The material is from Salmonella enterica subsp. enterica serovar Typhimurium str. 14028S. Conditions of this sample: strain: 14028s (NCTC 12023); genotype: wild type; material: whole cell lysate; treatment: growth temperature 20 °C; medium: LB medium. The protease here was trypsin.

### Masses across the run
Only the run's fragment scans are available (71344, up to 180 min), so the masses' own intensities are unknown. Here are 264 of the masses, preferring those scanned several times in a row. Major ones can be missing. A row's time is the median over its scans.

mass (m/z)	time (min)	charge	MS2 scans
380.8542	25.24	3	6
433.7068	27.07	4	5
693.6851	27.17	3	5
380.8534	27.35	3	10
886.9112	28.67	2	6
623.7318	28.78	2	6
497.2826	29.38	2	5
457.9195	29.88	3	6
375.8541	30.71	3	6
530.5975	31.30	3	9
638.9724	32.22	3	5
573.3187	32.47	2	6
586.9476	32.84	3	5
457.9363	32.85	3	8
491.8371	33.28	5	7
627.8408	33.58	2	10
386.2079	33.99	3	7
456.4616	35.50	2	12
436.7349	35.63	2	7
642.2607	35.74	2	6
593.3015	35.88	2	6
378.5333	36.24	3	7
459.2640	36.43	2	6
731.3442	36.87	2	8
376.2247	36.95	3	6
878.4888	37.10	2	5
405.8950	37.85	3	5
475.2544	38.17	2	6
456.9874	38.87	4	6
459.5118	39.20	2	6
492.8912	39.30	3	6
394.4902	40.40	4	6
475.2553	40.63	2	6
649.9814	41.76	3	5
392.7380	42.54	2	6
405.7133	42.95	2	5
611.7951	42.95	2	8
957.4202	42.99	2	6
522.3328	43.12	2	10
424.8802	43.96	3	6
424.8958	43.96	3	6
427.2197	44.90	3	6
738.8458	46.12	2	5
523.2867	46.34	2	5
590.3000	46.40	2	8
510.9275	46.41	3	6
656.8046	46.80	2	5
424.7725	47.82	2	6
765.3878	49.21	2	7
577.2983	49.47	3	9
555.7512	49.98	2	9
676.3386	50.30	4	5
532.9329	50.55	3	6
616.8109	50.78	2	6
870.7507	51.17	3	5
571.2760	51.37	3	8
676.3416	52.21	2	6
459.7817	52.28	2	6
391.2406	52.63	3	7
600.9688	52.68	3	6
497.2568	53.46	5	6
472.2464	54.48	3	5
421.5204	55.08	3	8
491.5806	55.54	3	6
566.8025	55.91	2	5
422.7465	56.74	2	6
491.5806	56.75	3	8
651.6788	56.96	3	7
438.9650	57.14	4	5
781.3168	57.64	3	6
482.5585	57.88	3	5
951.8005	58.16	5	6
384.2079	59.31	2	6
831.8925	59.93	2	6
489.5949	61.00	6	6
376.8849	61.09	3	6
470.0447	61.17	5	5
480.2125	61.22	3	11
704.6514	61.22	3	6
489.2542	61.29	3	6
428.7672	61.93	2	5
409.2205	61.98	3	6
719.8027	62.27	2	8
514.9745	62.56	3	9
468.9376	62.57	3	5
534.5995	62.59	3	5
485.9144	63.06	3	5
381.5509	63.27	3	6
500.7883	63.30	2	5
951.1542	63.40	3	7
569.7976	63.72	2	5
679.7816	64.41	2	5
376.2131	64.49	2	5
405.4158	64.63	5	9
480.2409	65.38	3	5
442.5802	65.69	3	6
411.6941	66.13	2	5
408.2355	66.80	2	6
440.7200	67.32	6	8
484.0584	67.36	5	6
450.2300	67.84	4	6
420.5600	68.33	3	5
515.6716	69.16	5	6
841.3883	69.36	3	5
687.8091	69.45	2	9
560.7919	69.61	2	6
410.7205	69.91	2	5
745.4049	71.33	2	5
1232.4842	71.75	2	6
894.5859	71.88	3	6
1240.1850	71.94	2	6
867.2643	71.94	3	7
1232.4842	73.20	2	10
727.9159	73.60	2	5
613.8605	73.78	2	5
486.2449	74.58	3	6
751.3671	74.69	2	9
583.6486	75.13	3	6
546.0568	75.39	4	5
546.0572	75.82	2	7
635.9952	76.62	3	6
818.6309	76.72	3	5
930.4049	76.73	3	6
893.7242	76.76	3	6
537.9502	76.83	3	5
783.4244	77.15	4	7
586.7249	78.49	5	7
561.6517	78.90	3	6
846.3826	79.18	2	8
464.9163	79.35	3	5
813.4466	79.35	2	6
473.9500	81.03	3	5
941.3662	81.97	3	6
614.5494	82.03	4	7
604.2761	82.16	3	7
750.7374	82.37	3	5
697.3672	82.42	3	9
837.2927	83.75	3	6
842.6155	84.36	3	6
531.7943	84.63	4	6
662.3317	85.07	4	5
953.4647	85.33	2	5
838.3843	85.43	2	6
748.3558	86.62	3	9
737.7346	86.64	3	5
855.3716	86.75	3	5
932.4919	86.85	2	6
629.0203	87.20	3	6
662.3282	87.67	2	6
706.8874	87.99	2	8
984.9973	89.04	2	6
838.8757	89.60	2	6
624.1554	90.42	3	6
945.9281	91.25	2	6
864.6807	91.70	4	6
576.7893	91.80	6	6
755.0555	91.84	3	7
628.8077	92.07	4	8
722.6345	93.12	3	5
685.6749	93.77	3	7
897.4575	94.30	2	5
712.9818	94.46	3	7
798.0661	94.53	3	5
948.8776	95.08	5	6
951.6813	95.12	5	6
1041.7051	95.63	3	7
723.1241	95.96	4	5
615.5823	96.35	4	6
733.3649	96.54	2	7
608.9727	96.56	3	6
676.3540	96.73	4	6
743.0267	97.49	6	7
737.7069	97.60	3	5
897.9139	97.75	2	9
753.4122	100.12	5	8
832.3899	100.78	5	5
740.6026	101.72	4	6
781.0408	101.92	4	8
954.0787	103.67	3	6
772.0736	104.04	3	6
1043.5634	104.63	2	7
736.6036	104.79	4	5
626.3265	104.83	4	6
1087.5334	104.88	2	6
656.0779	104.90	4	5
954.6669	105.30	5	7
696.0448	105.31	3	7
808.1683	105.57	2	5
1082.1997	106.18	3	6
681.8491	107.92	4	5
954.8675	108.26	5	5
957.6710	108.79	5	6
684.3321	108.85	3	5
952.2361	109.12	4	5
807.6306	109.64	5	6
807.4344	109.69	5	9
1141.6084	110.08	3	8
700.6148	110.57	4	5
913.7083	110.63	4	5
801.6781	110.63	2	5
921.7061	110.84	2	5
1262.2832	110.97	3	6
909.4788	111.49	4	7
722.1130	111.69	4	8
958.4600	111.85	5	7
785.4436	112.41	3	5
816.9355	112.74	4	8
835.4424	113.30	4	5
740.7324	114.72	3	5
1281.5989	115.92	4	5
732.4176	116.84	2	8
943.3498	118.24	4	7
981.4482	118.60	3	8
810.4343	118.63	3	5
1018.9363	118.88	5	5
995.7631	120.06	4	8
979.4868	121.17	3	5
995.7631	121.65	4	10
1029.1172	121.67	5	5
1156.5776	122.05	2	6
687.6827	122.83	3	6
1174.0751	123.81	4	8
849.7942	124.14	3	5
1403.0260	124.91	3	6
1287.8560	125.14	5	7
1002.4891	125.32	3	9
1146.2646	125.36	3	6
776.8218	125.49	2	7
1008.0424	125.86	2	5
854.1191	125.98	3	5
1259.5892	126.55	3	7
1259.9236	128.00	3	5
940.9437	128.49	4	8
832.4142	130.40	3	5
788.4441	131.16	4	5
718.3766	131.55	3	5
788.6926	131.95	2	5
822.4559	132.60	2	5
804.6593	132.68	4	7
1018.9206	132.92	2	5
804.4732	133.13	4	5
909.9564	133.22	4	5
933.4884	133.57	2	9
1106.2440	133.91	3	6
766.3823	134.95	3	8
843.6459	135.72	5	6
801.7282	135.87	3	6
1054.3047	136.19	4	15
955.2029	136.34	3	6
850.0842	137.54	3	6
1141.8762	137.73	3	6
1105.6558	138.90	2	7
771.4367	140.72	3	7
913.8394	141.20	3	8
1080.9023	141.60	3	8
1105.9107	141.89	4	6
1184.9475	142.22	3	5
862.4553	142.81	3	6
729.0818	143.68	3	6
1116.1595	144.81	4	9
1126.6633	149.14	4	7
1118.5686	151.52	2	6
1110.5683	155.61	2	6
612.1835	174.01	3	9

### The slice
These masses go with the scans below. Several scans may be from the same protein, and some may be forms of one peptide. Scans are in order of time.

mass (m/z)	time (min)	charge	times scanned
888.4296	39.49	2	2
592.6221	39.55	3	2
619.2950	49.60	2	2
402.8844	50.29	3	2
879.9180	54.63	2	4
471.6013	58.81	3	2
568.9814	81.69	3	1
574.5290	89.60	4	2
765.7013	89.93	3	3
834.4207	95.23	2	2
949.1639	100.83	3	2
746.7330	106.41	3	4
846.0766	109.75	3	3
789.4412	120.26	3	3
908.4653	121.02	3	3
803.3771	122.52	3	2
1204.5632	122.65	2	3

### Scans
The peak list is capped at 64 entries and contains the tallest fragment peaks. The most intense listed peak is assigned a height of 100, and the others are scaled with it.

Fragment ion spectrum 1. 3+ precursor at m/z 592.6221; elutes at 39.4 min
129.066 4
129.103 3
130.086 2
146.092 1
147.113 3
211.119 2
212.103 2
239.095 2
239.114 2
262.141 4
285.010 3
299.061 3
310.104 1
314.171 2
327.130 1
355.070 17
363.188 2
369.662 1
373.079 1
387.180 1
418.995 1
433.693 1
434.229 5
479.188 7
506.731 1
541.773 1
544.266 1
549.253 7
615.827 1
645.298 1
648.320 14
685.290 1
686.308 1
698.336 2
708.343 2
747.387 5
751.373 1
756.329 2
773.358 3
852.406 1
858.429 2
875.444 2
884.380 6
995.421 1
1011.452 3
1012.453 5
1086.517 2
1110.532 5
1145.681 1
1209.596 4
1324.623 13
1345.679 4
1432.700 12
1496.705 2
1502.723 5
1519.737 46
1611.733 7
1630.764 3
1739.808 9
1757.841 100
Marked peaks: 147.113: y1+, 262.141: y2+, 363.188: y3+, 434.229: y4+, 549.253: y5+, 648.320: y6+, 747.387: y7+, 875.444: y8+, 615.827: y11++, 1345.679: y12+, 1432.700: y13+, 1519.737: y14+, 773.358: b7+, 387.180: b7++, 129.103: y1-H2O+, 130.086: y1-NH3+, 858.429: y8-NH3+, 708.343: y13-NH3++, 1502.723: y14-NH3+, 751.373: y14-H2O++, 1630.764: y15-NH3+, 239.114: b2-H2O+, 327.130: b3-NH3+, 685.290: b6-NH3+, 756.329: b7-NH3+, 884.380: b8-NH3+, 1011.452: b9-H2O+, 1012.453: b9-NH3+, 506.731: b9-NH3++, 1110.532: b10-H2O+, 1209.596: b11-H2O+, 1324.623: b12-H2O+, 698.336: b13-H2O++, 1496.705: b14-H2O+, 1611.733: b15-H2O+, 314.171: internal VVD
Interpretation: QQSSDRAQQVVDATDK, secure

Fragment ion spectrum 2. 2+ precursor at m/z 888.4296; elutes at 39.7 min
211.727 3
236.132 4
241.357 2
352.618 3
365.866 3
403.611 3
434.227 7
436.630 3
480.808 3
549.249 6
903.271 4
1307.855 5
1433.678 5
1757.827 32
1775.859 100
Marked peaks: 434.227: y4+, 549.249: y5+, 1775.859: p+
Interpretation: QQSSDRAQQVVDATDK, uncertain

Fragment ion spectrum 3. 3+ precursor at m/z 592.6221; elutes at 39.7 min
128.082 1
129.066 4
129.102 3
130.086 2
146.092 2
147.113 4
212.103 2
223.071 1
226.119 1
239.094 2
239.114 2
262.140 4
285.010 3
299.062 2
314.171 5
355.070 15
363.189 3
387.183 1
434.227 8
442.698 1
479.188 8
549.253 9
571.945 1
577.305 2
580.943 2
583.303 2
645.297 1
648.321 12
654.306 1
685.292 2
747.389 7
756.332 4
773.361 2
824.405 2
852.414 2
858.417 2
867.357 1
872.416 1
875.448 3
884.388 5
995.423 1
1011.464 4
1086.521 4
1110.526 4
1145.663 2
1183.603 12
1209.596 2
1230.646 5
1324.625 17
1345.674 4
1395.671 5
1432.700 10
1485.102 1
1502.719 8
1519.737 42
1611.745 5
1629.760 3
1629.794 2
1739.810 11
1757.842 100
Same precursor as scan 1 and at about the same time. Recurring here: scan 1's y4+, y5+, y6+, y7+, y8+, y12+, y13+ and y14+.
Marked peaks: 147.113: y1+, 262.140: y2+, 363.189: y3+, 434.227: y4+, 549.253: y5+, 648.321: y6+, 747.389: y7+, 875.448: y8+, 1230.646: y11+, 1345.674: y12+, 1432.700: y13+, 1519.737: y14+, 824.405: y15++, 773.361: b7+, 387.183: b7++, 1629.760: b15+, 129.102: y1-H2O+, 130.086: y1-NH3+, 858.417: y8-NH3+, 1502.719: y14-NH3+, 1629.794: y15-H2O+, 239.114: b2-H2O+, 685.292: b6-NH3+, 756.332: b7-NH3+, 884.388: b8-NH3+, 442.698: b8-NH3++, 1011.464: b9-H2O+, 1110.526: b10-H2O+, 1209.596: b11-H2O+, 1324.625: b12-H2O+, 1395.671: b13-H2O+, 1611.745: b15-H2O+, 314.171: internal VVD
Interpretation: QQSSDRAQQVVDATDK, secure

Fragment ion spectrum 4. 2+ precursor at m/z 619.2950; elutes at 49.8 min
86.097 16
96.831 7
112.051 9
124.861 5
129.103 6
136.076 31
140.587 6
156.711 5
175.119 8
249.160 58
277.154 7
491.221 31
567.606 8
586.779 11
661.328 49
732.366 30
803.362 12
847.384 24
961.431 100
Marked peaks: 175.119: y1+, 491.221: y4+, 661.328: y6+, 732.366: y7+, 847.384: y8+, 961.431: y9+, 277.154: b2+, 249.160: a2+, 86.097: immonium L/I, 136.076: immonium Y
Interpretation: LYNDAGISNDR, secure

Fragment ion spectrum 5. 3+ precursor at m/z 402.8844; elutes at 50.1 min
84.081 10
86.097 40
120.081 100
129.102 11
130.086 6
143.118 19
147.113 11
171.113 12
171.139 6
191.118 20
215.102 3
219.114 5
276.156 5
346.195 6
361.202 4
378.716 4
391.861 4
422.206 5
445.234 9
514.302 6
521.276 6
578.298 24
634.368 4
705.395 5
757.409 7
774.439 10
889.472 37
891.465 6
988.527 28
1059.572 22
Marked peaks: 147.113: y1+, 276.156: y2+, 774.439: y6+, 889.472: y7+, 445.234: y7++, 988.527: y8+, 1059.572: y9+, 219.114: b2+, 129.102: y1-H2O+, 130.086: y1-NH3+, 757.409: y6-NH3+, 378.716: y6-H2O++, 191.118: a2+, 143.118: internal AV-CO, 171.113: internal AV, 215.102: internal VD, 84.081: immonium K-NH3, 86.097: immonium L/I, 120.081: immonium F
Interpretation: FAVDQEKLEK, secure

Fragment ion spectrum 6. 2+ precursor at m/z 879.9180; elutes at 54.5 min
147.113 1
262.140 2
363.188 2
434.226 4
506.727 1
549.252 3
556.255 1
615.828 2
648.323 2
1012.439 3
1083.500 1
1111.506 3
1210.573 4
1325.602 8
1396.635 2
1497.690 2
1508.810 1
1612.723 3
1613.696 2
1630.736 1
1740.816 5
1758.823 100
Relative to scan 1, this peptide measures about 17.02 Da lighter. Recurring here: scan 1's y1+, y2+, y3+, y4+, y5+, y6+ and y11++.
Marked peaks: 147.113: y1+, 262.140: y2+, 363.188: y3+, 434.226: y4+, 549.252: y5+, 648.323: y6+, 615.828: y11++, 1012.439: b9+, 506.727: b9++, 1111.506: b10+, 556.255: b10++, 1210.573: b11+, 1325.602: b12+, 1396.635: b13+, 1497.690: b14+, 1612.723: b15+, 1630.736: y15-NH3+, 1758.823: p+
Interpretation: (pyro)-QQSSDRAQQVVDATDK, secure

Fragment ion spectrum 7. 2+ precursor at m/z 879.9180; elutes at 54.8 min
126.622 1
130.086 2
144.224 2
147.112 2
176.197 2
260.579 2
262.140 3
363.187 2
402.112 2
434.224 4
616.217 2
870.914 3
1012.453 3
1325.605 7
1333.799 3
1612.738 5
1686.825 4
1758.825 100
The same precursor as scan 6 and at about the same time. Recurring here: that scan's b9+, b12+, y1+, y2+, y3+ and y4+.
Marked peaks: 147.112: y1+, 262.140: y2+, 363.187: y3+, 434.224: y4+, 1012.453: b9+, 1325.605: b12+, 130.086: y1-NH3+, 870.914: p-H2O++, 1758.825: p+
Interpretation: (pyro)-QQSSDRAQQVVDATDK, probable

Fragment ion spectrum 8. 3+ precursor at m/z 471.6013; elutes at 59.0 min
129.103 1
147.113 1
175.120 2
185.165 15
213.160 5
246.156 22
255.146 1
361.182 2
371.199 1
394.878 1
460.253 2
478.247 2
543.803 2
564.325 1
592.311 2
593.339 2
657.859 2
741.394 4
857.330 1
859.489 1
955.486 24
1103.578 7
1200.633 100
Marked peaks: 175.120: y1+, 246.156: y2+, 361.182: y3+, 460.253: y4+, 1103.578: y10+, 1200.633: y11+, 213.160: b2+, 592.311: y11-NH3++, 185.165: a2+
Interpretation: LVPGRISTEVDAR, secure

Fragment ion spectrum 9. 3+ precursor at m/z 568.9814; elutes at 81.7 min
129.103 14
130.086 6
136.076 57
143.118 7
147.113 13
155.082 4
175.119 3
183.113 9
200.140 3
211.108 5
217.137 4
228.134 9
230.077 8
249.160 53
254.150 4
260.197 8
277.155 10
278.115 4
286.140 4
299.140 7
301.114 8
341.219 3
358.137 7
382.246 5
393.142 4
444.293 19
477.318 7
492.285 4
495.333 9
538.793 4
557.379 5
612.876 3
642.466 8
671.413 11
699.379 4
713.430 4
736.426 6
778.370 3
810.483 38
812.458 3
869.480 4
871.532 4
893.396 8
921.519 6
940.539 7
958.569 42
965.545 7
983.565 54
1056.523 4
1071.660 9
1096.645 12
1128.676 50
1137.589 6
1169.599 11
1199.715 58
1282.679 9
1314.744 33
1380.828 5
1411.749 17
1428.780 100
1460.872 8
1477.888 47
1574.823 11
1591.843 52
Relative to scan 4, this peptide measures about 467.35 Da heavier. Recurring here: scan 4's b2+. Moved by the same mass: scan 4's y1+ to 642.466 (y5+ here), y4+ to 958.569 (y8+ here), y6+ to 1128.676 (y10+ here), y7+ to 1199.715 (y11+ here), y8+ to 1314.744 (y12+ here).
Marked peaks: 147.113: y1+, 260.197: y2+, 642.466: y5+, 871.532: y7+, 958.569: y8+, 1071.660: y9+, 1128.676: y10+, 1199.715: y11+, 1314.744: y12+, 1428.780: y13+, 1591.843: y14+, 277.155: b2+, 129.103: y1-H2O+, 130.086: y1-NH3+, 1411.749: y13-NH3+, 1574.823: y14-NH3+, 249.160: a2+, 230.077: internal ND, 278.115: internal YN, 301.114: internal NDA, 358.137: internal NDAG, 393.142: internal YND, 136.076: immonium Y
Interpretation: LYNDAGISNDRILIK, secure
Looks chimeric with: LNPGVKLPSQNIAVVR/3 at m/z 569.01, with 175.119: y1+, 228.134: b2+, 444.293: y4+, 557.379: y5+, 983.565: y9+, 1096.645: y10+, 1380.828: y13+, 1477.888: y14+

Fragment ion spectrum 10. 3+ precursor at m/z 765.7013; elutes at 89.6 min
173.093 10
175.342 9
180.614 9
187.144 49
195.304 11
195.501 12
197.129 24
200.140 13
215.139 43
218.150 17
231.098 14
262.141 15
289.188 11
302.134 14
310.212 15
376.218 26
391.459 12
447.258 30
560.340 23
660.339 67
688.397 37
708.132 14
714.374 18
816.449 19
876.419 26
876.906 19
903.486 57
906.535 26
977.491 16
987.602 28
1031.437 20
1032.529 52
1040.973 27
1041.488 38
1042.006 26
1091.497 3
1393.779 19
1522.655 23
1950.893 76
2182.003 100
Marked peaks: 262.141: y2+, 660.339: y6+, 876.419: y14++, 1040.973: y17++, 2182.003: y18+, 1091.497: y18++, 215.139: b2+, 197.129: b2-H2O+, 187.144: a2+, 302.134: internal TEA
Interpretation: ITEAEFLWQHHQDPMAVDK, probable
Looks chimeric with: ITLIAHVGTVSTAESQQLASAAK/3 at m/z 766.09, with 218.150: y2+, 289.188: y3+, 376.218: y4+, 447.258: y5+, 560.340: y6+, 688.397: y7+, 903.486: y9+, 906.535: b9+, 1032.529: y10+

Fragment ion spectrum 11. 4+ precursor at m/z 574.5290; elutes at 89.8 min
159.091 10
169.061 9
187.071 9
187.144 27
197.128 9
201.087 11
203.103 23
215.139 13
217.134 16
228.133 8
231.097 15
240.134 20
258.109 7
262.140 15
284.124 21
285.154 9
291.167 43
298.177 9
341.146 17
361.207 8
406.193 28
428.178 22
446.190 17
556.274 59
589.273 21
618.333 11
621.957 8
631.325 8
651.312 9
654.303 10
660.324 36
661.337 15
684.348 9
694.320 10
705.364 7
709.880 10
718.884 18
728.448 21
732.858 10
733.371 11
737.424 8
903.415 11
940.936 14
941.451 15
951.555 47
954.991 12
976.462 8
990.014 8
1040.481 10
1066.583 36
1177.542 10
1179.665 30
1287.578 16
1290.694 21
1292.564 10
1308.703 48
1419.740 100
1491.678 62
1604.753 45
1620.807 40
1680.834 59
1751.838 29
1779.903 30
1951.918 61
Marked peaks: 262.140: y2+, 361.207: y3+, 903.415: y8+, 1040.481: y9+, 1177.542: y10+, 589.273: y10++, 1491.678: y12+, 1604.753: y13+, 1751.838: y14+, 940.936: y15++, 1951.918: y16+, 976.462: y16++, 651.312: y16+++, 694.320: y17+++, 215.139: b2+, 621.957: b15+++, 1287.578: y11-H2O+, 197.128: b2-H2O+, 187.144: a2+, 341.146: internal QDP, 159.091: immonium W
Interpretation: ITEAEFLWQHHQDPMAVDK, secure

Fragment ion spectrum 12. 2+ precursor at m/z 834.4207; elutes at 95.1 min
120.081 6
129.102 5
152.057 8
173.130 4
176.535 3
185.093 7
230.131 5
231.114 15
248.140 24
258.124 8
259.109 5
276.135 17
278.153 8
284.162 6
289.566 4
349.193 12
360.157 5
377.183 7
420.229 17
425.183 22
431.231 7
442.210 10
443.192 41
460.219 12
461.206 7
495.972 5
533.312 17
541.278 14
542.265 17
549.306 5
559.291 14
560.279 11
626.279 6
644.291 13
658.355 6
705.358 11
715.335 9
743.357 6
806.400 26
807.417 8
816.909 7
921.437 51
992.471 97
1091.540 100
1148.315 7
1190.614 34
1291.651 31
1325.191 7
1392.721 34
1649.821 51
Marked peaks: 278.153: y2+, 349.193: y3+, 420.229: y4+, 533.312: y5+, 705.358: y7+, 806.400: y8+, 921.437: y9+, 992.471: y10+, 1091.540: y11+, 1190.614: y12+, 1291.651: y13+, 1392.721: y14+, 276.135: b2+, 377.183: b3+, 129.102: y1-H2O+, 258.124: b2-H2O+, 259.109: b2-NH3+, 360.157: b3-NH3+, 460.219: b4-H2O+, 461.206: b4-NH3+, 559.291: b5-H2O+, 560.279: b5-NH3+, 658.355: b6-H2O+, 248.140: a2+, 120.081: immonium F
Interpretation: QFTTVVADTGDIAAMK, secure

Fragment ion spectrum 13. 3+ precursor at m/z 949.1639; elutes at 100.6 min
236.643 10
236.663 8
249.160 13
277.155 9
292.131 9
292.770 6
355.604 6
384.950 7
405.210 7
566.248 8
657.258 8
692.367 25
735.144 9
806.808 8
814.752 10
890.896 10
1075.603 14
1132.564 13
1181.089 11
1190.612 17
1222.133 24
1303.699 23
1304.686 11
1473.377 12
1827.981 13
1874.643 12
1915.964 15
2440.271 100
Marked peaks: 692.367: y5+, 1075.603: y9+, 1190.612: y10+, 1303.699: y11+, 1827.981: y16+, 277.155: b2+, 405.210: b3+, 249.160: a2+
Interpretation: LYQPQDATTNPSLILN(deam)AAQIPEYRK, probable

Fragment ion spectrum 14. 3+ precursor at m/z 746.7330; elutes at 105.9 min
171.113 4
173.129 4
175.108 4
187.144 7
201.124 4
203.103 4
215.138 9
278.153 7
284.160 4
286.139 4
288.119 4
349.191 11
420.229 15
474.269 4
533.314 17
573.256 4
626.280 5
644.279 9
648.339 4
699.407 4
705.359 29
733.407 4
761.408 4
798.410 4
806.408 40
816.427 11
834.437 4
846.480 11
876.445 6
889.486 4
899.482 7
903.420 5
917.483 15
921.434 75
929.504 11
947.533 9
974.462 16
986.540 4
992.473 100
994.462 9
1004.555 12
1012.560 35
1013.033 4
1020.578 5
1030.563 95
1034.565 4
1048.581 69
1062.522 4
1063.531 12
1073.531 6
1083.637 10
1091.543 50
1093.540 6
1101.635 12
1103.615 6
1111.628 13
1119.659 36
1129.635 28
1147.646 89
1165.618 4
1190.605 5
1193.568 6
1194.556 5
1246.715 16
Relative to scan 12, the neutral mass is about 570.35 Da heavier. Recurring here: scan 12's y4+, y5+, y7+, y8+, y9+, y10+, y11+ and y12+. Moved by the same mass: scan 12's b2+ to 846.480 (b7+ here), b3+ to 947.533 (b8+ here).
Marked peaks: 278.153: y2+, 349.191: y3+, 420.229: y4+, 533.314: y5+, 648.339: y6+, 705.359: y7+, 806.408: y8+, 921.434: y9+, 992.473: y10+, 1091.543: y11+, 1190.605: y12+, 215.138: b2+, 846.480: b7+, 947.533: b8+, 474.269: b8++, 1048.581: b9+, 1147.646: b10+, 1246.715: b11+, 903.420: y9-H2O+, 974.462: y10-H2O+, 1073.531: y11-H2O+, 284.160: b3-H2O+, 1030.563: b9-H2O+, 1129.635: b10-H2O+, 187.144: a2+, 1020.578: a9+, 1119.659: a10+, 171.113: internal VA, 173.129: internal SL-CO, 175.108: internal TT-CO, 201.124: internal SL, 203.103: internal TT, 286.139: internal VAD, 288.119: internal ADT
Interpretation: LTSLRQFTTVVADTGDIAAMK, secure

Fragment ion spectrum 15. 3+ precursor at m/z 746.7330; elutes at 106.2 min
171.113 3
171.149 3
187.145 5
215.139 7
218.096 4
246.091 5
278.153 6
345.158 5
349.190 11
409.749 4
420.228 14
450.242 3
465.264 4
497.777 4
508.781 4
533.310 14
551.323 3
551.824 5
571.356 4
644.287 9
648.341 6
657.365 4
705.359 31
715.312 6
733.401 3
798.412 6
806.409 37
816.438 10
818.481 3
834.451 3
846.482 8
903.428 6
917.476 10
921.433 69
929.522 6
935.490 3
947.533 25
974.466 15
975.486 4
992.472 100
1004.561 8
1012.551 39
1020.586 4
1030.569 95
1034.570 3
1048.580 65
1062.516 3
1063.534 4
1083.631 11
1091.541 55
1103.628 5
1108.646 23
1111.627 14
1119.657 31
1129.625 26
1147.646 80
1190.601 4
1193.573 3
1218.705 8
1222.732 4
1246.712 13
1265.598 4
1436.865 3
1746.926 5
Same precursor as scan 14 and at about the same time. Recurring here: scan 14's y5+, y6+, y7+, y8+, y9+, y10+, y11+ and y12+.
Marked peaks: 278.153: y2+, 349.190: y3+, 420.228: y4+, 533.310: y5+, 648.341: y6+, 705.359: y7+, 806.409: y8+, 921.433: y9+, 992.472: y10+, 1091.541: y11+, 1190.601: y12+, 215.139: b2+, 571.356: b5+, 846.482: b7+, 947.533: b8+, 1048.580: b9+, 1147.646: b10+, 1246.712: b11+, 903.428: y9-H2O+, 974.466: y10-H2O+, 929.522: b8-H2O+, 465.264: b8-H2O++, 1030.569: b9-H2O+, 1129.625: b10-H2O+, 187.145: a2+, 1020.586: a9+, 1119.657: a10+, 171.113: internal VA
Interpretation: LTSLRQFTTVVADTGDIAAMK, secure

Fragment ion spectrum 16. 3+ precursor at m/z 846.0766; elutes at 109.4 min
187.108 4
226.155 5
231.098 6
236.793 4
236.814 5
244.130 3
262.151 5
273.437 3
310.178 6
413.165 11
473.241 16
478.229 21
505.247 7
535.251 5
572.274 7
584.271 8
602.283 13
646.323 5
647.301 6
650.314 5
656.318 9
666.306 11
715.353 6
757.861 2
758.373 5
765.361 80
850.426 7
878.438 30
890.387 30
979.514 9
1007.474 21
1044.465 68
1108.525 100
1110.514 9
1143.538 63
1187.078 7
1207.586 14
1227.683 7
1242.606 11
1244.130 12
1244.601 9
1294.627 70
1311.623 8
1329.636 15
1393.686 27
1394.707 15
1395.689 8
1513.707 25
Marked peaks: 310.178: y2+, 473.241: y3+, 602.283: y4+, 878.438: y6+, 1007.474: y7+, 1108.525: y8+, 1207.586: y9+, 1294.627: y10+, 1393.686: y11+, 244.130: b2+, 478.229: b4+, 646.323: b6+, 890.387: b8+, 1044.465: b10+, 1143.538: b11+, 572.274: b11++, 1242.606: b12+, 1329.636: b13+, 584.271: y4-H2O+, 1311.623: b13-H2O+, 656.318: b13-H2O++, 187.108: internal VS, 231.098: internal TE, 413.165: internal PAED
Interpretation: KDYAPAEDPGVVSVTEIYEYYK, secure

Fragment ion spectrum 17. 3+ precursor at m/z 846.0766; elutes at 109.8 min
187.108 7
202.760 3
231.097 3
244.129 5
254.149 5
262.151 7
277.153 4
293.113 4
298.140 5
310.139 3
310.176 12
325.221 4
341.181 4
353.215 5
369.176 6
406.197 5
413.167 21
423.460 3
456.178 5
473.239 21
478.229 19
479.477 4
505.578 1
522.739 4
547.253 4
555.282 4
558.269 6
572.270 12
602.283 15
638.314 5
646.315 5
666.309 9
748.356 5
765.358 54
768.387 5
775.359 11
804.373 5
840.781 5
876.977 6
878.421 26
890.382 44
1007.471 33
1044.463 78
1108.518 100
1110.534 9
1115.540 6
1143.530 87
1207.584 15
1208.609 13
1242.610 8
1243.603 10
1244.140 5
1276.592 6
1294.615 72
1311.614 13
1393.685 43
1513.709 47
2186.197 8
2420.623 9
Same precursor as scan 16 and at about the same time. Recurring here: that scan's y3+, y4+, y6+, y7+, y8+, y9+, y10+ and y11+.
Marked peaks: 310.176: y2+, 473.239: y3+, 602.283: y4+, 878.421: y6+, 1007.471: y7+, 1108.518: y8+, 1207.584: y9+, 1294.615: y10+, 1393.685: y11+, 244.129: b2+, 478.229: b4+, 646.315: b6+, 775.359: b7+, 890.382: b8+, 1044.463: b10+, 522.739: b10++, 1143.530: b11+, 572.270: b11++, 1242.610: b12+, 1276.592: y10-H2O+, 1311.614: b13-H2O+, 1115.540: a11+, 187.108: internal VS, 231.097: internal TE, 254.149: internal PGV, 277.153: internal IY, 293.113: internal YE, 298.140: internal PAE, 353.215: internal PGVV, 369.176: internal APAE, 406.197: internal EIY, 413.167: internal PAED, 456.178: internal YEY, 1243.603: b12+ iso1
Interpretation: KDYAPAEDPGVVSVTEIYEYYK, secure

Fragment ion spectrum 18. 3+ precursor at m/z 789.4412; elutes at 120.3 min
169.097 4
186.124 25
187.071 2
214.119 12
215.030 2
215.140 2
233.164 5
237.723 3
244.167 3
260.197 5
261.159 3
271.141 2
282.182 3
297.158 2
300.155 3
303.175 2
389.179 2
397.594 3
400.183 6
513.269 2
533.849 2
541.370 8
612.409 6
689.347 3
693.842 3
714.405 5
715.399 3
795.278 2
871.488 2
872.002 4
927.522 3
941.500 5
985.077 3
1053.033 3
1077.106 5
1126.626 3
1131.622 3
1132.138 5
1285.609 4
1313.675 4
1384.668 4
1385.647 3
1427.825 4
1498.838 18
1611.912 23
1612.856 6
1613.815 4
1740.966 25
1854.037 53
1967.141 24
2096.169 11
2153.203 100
Marked peaks: 260.197: y2+, 541.370: y5+, 612.409: y6+, 714.405: y13++, 1498.838: y14+, 1611.912: y15+, 1740.966: y16+, 1854.037: y17+, 927.522: y17++, 1967.141: y18+, 2096.169: y19+, 2153.203: y20+, 1077.106: y20++, 1126.626: y21++, 214.119: b2+, 271.141: b3+, 400.183: b4+, 513.269: b5+, 186.124: a2+, 169.097: internal AP, 187.071: internal GE, 215.140: internal LT, 282.182: internal IAP, 300.155: internal GEI
Interpretation: NVGEILELAGC(cam)DRLTIAPALLK, secure

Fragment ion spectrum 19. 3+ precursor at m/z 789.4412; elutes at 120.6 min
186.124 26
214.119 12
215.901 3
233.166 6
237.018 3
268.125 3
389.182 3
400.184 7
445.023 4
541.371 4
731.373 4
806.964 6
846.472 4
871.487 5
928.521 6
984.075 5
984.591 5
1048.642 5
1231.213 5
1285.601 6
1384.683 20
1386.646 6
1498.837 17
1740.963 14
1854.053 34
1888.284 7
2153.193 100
Same precursor as scan 18 and at about the same time. The peaks in common include scan 18's b2+, b4+, y5+, y14+, y16+, y17+ and y20+.
Marked peaks: 541.371: y5+, 1498.837: y14+, 1740.963: y16+, 1854.053: y17+, 984.075: y18++, 2153.193: y20+, 214.119: b2+, 400.184: b4+, 186.124: a2+
Interpretation: NVGEILELAGC(cam)DRLTIAPALLK, probable

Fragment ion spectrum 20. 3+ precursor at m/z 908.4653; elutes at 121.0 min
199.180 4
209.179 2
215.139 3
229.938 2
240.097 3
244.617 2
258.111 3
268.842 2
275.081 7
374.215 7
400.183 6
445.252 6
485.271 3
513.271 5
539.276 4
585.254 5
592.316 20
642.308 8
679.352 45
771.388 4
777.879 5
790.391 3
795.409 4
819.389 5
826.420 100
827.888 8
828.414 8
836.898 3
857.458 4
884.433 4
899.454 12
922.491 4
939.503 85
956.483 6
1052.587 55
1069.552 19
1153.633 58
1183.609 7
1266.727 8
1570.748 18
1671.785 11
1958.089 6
Marked peaks: 374.215: y3+, 445.252: y4+, 592.316: y5+, 679.352: y6+, 826.420: y7+, 939.503: y8+, 1052.587: y9+, 1153.633: y10+, 1266.727: y11+, 400.183: b4+, 513.271: b5+, 642.308: b6+, 899.454: b8+, 1069.552: b10+, 1183.609: b11+, 1570.748: b14+, 1671.785: b15+, 827.888: b15-NH3++, 884.433: b16-NH3++, 485.271: a5+, 215.139: internal LT, 240.097: internal EQ-H2O, 258.111: internal EQ, 275.081: internal NC(cam)
Interpretation: AAEQLEKEGINC(cam)NLTLLFSFAQAR, secure

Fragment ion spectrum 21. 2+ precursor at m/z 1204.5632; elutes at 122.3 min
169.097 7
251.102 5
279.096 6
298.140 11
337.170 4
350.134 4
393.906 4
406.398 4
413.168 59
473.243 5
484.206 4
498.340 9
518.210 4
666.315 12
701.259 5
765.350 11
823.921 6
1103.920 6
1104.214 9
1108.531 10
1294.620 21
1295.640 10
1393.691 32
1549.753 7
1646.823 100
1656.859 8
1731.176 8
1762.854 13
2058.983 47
Relative to scan 16, this peptide measures about 128.10 Da lighter. Shared peaks include that scan's y3+, y8+, y10+ and y11+. Moved by the same mass: scan 16's b4+ to 350.134 (b3+ here).
Marked peaks: 473.243: y3+, 765.350: y5+, 1108.531: y8+, 1294.620: y10+, 1393.691: y11+, 1549.753: y13+, 1646.823: y14+, 823.921: y14++, 2058.983: y18+, 279.096: b2+, 350.134: b3+, 251.102: a2+, 169.097: internal AP, 298.140: internal PAE, 413.168: internal PAED
Interpretation: DYAPAEDPGVVSVTEIYEYYK, probable

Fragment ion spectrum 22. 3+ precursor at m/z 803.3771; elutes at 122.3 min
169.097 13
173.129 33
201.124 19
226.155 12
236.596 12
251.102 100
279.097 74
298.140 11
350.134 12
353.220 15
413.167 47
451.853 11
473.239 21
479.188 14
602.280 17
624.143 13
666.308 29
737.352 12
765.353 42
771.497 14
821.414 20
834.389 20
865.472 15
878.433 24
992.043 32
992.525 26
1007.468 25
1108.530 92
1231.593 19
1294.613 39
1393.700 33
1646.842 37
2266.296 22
Same neutral mass as scan 21, at another charge and at about the same time. Shared peaks include scan 21's b2+, b3+, y3+, y5+, y8+, y10+, y11+ and y14+.
Marked peaks: 473.239: y3+, 602.280: y4+, 765.353: y5+, 878.433: y6+, 1007.468: y7+, 1108.530: y8+, 1294.613: y10+, 1393.700: y11+, 1646.842: y14+, 279.097: b2+, 350.134: b3+, 251.102: a2+, 169.097: internal AP, 173.129: internal VT-CO, 201.124: internal VT, 298.140: internal PAE, 353.220: internal PGVV, 413.167: internal PAED
Interpretation: DYAPAEDPGVVSVTEIYEYYK, secure

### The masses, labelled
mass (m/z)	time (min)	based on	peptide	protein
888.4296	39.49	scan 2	QQSSDRAQQVVDATDK (uncertain)	talB, if the peptide is right
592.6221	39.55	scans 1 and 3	QQSSDRAQQVVDATDK	talB
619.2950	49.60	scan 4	LYNDAGISNDR	talB
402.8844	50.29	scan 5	FAVDQEKLEK	talB
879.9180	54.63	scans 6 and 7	(pyro)-QQSSDRAQQVVDATDK	talB
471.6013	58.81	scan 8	LVPGRISTEVDAR	talB
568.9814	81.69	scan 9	LYNDAGISNDRILIK	talB
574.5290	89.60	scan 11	ITEAEFLWQHHQDPMAVDK	talB
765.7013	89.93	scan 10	ITEAEFLWQHHQDPMAVDK	talB
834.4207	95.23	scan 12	QFTTVVADTGDIAAMK	talB
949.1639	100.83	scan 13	LYQPQDATTNPSLILN(deam)AAQIPEYRK	talB
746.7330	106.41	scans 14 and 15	LTSLRQFTTVVADTGDIAAMK	talB
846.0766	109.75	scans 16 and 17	KDYAPAEDPGVVSVTEIYEYYK	talB
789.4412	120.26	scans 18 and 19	NVGEILELAGC(cam)DRLTIAPALLK	talB
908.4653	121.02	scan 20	AAEQLEKEGINC(cam)NLTLLFSFAQAR	talB (or a close relative)
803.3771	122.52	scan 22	DYAPAEDPGVVSVTEIYEYYK	talB
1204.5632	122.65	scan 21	DYAPAEDPGVVSVTEIYEYYK	talB

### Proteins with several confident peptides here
- Scans 1, 3, 4, 5, 6, 7, 8, 9, 10, 11, 12, 13, 14, 15, 16, 17, 18, 19, 20, 21 and 22: 13 peptides of Transaldolase B (talB, P66955). These scans cover residues 5-50, 61-76, 88-100, 118-132, 142-165, 193-214, 229-250, 276-294 and 302-311 of its 317 residues. 1 of the peptides could also come from a close relative. Scan 2 may belong here too.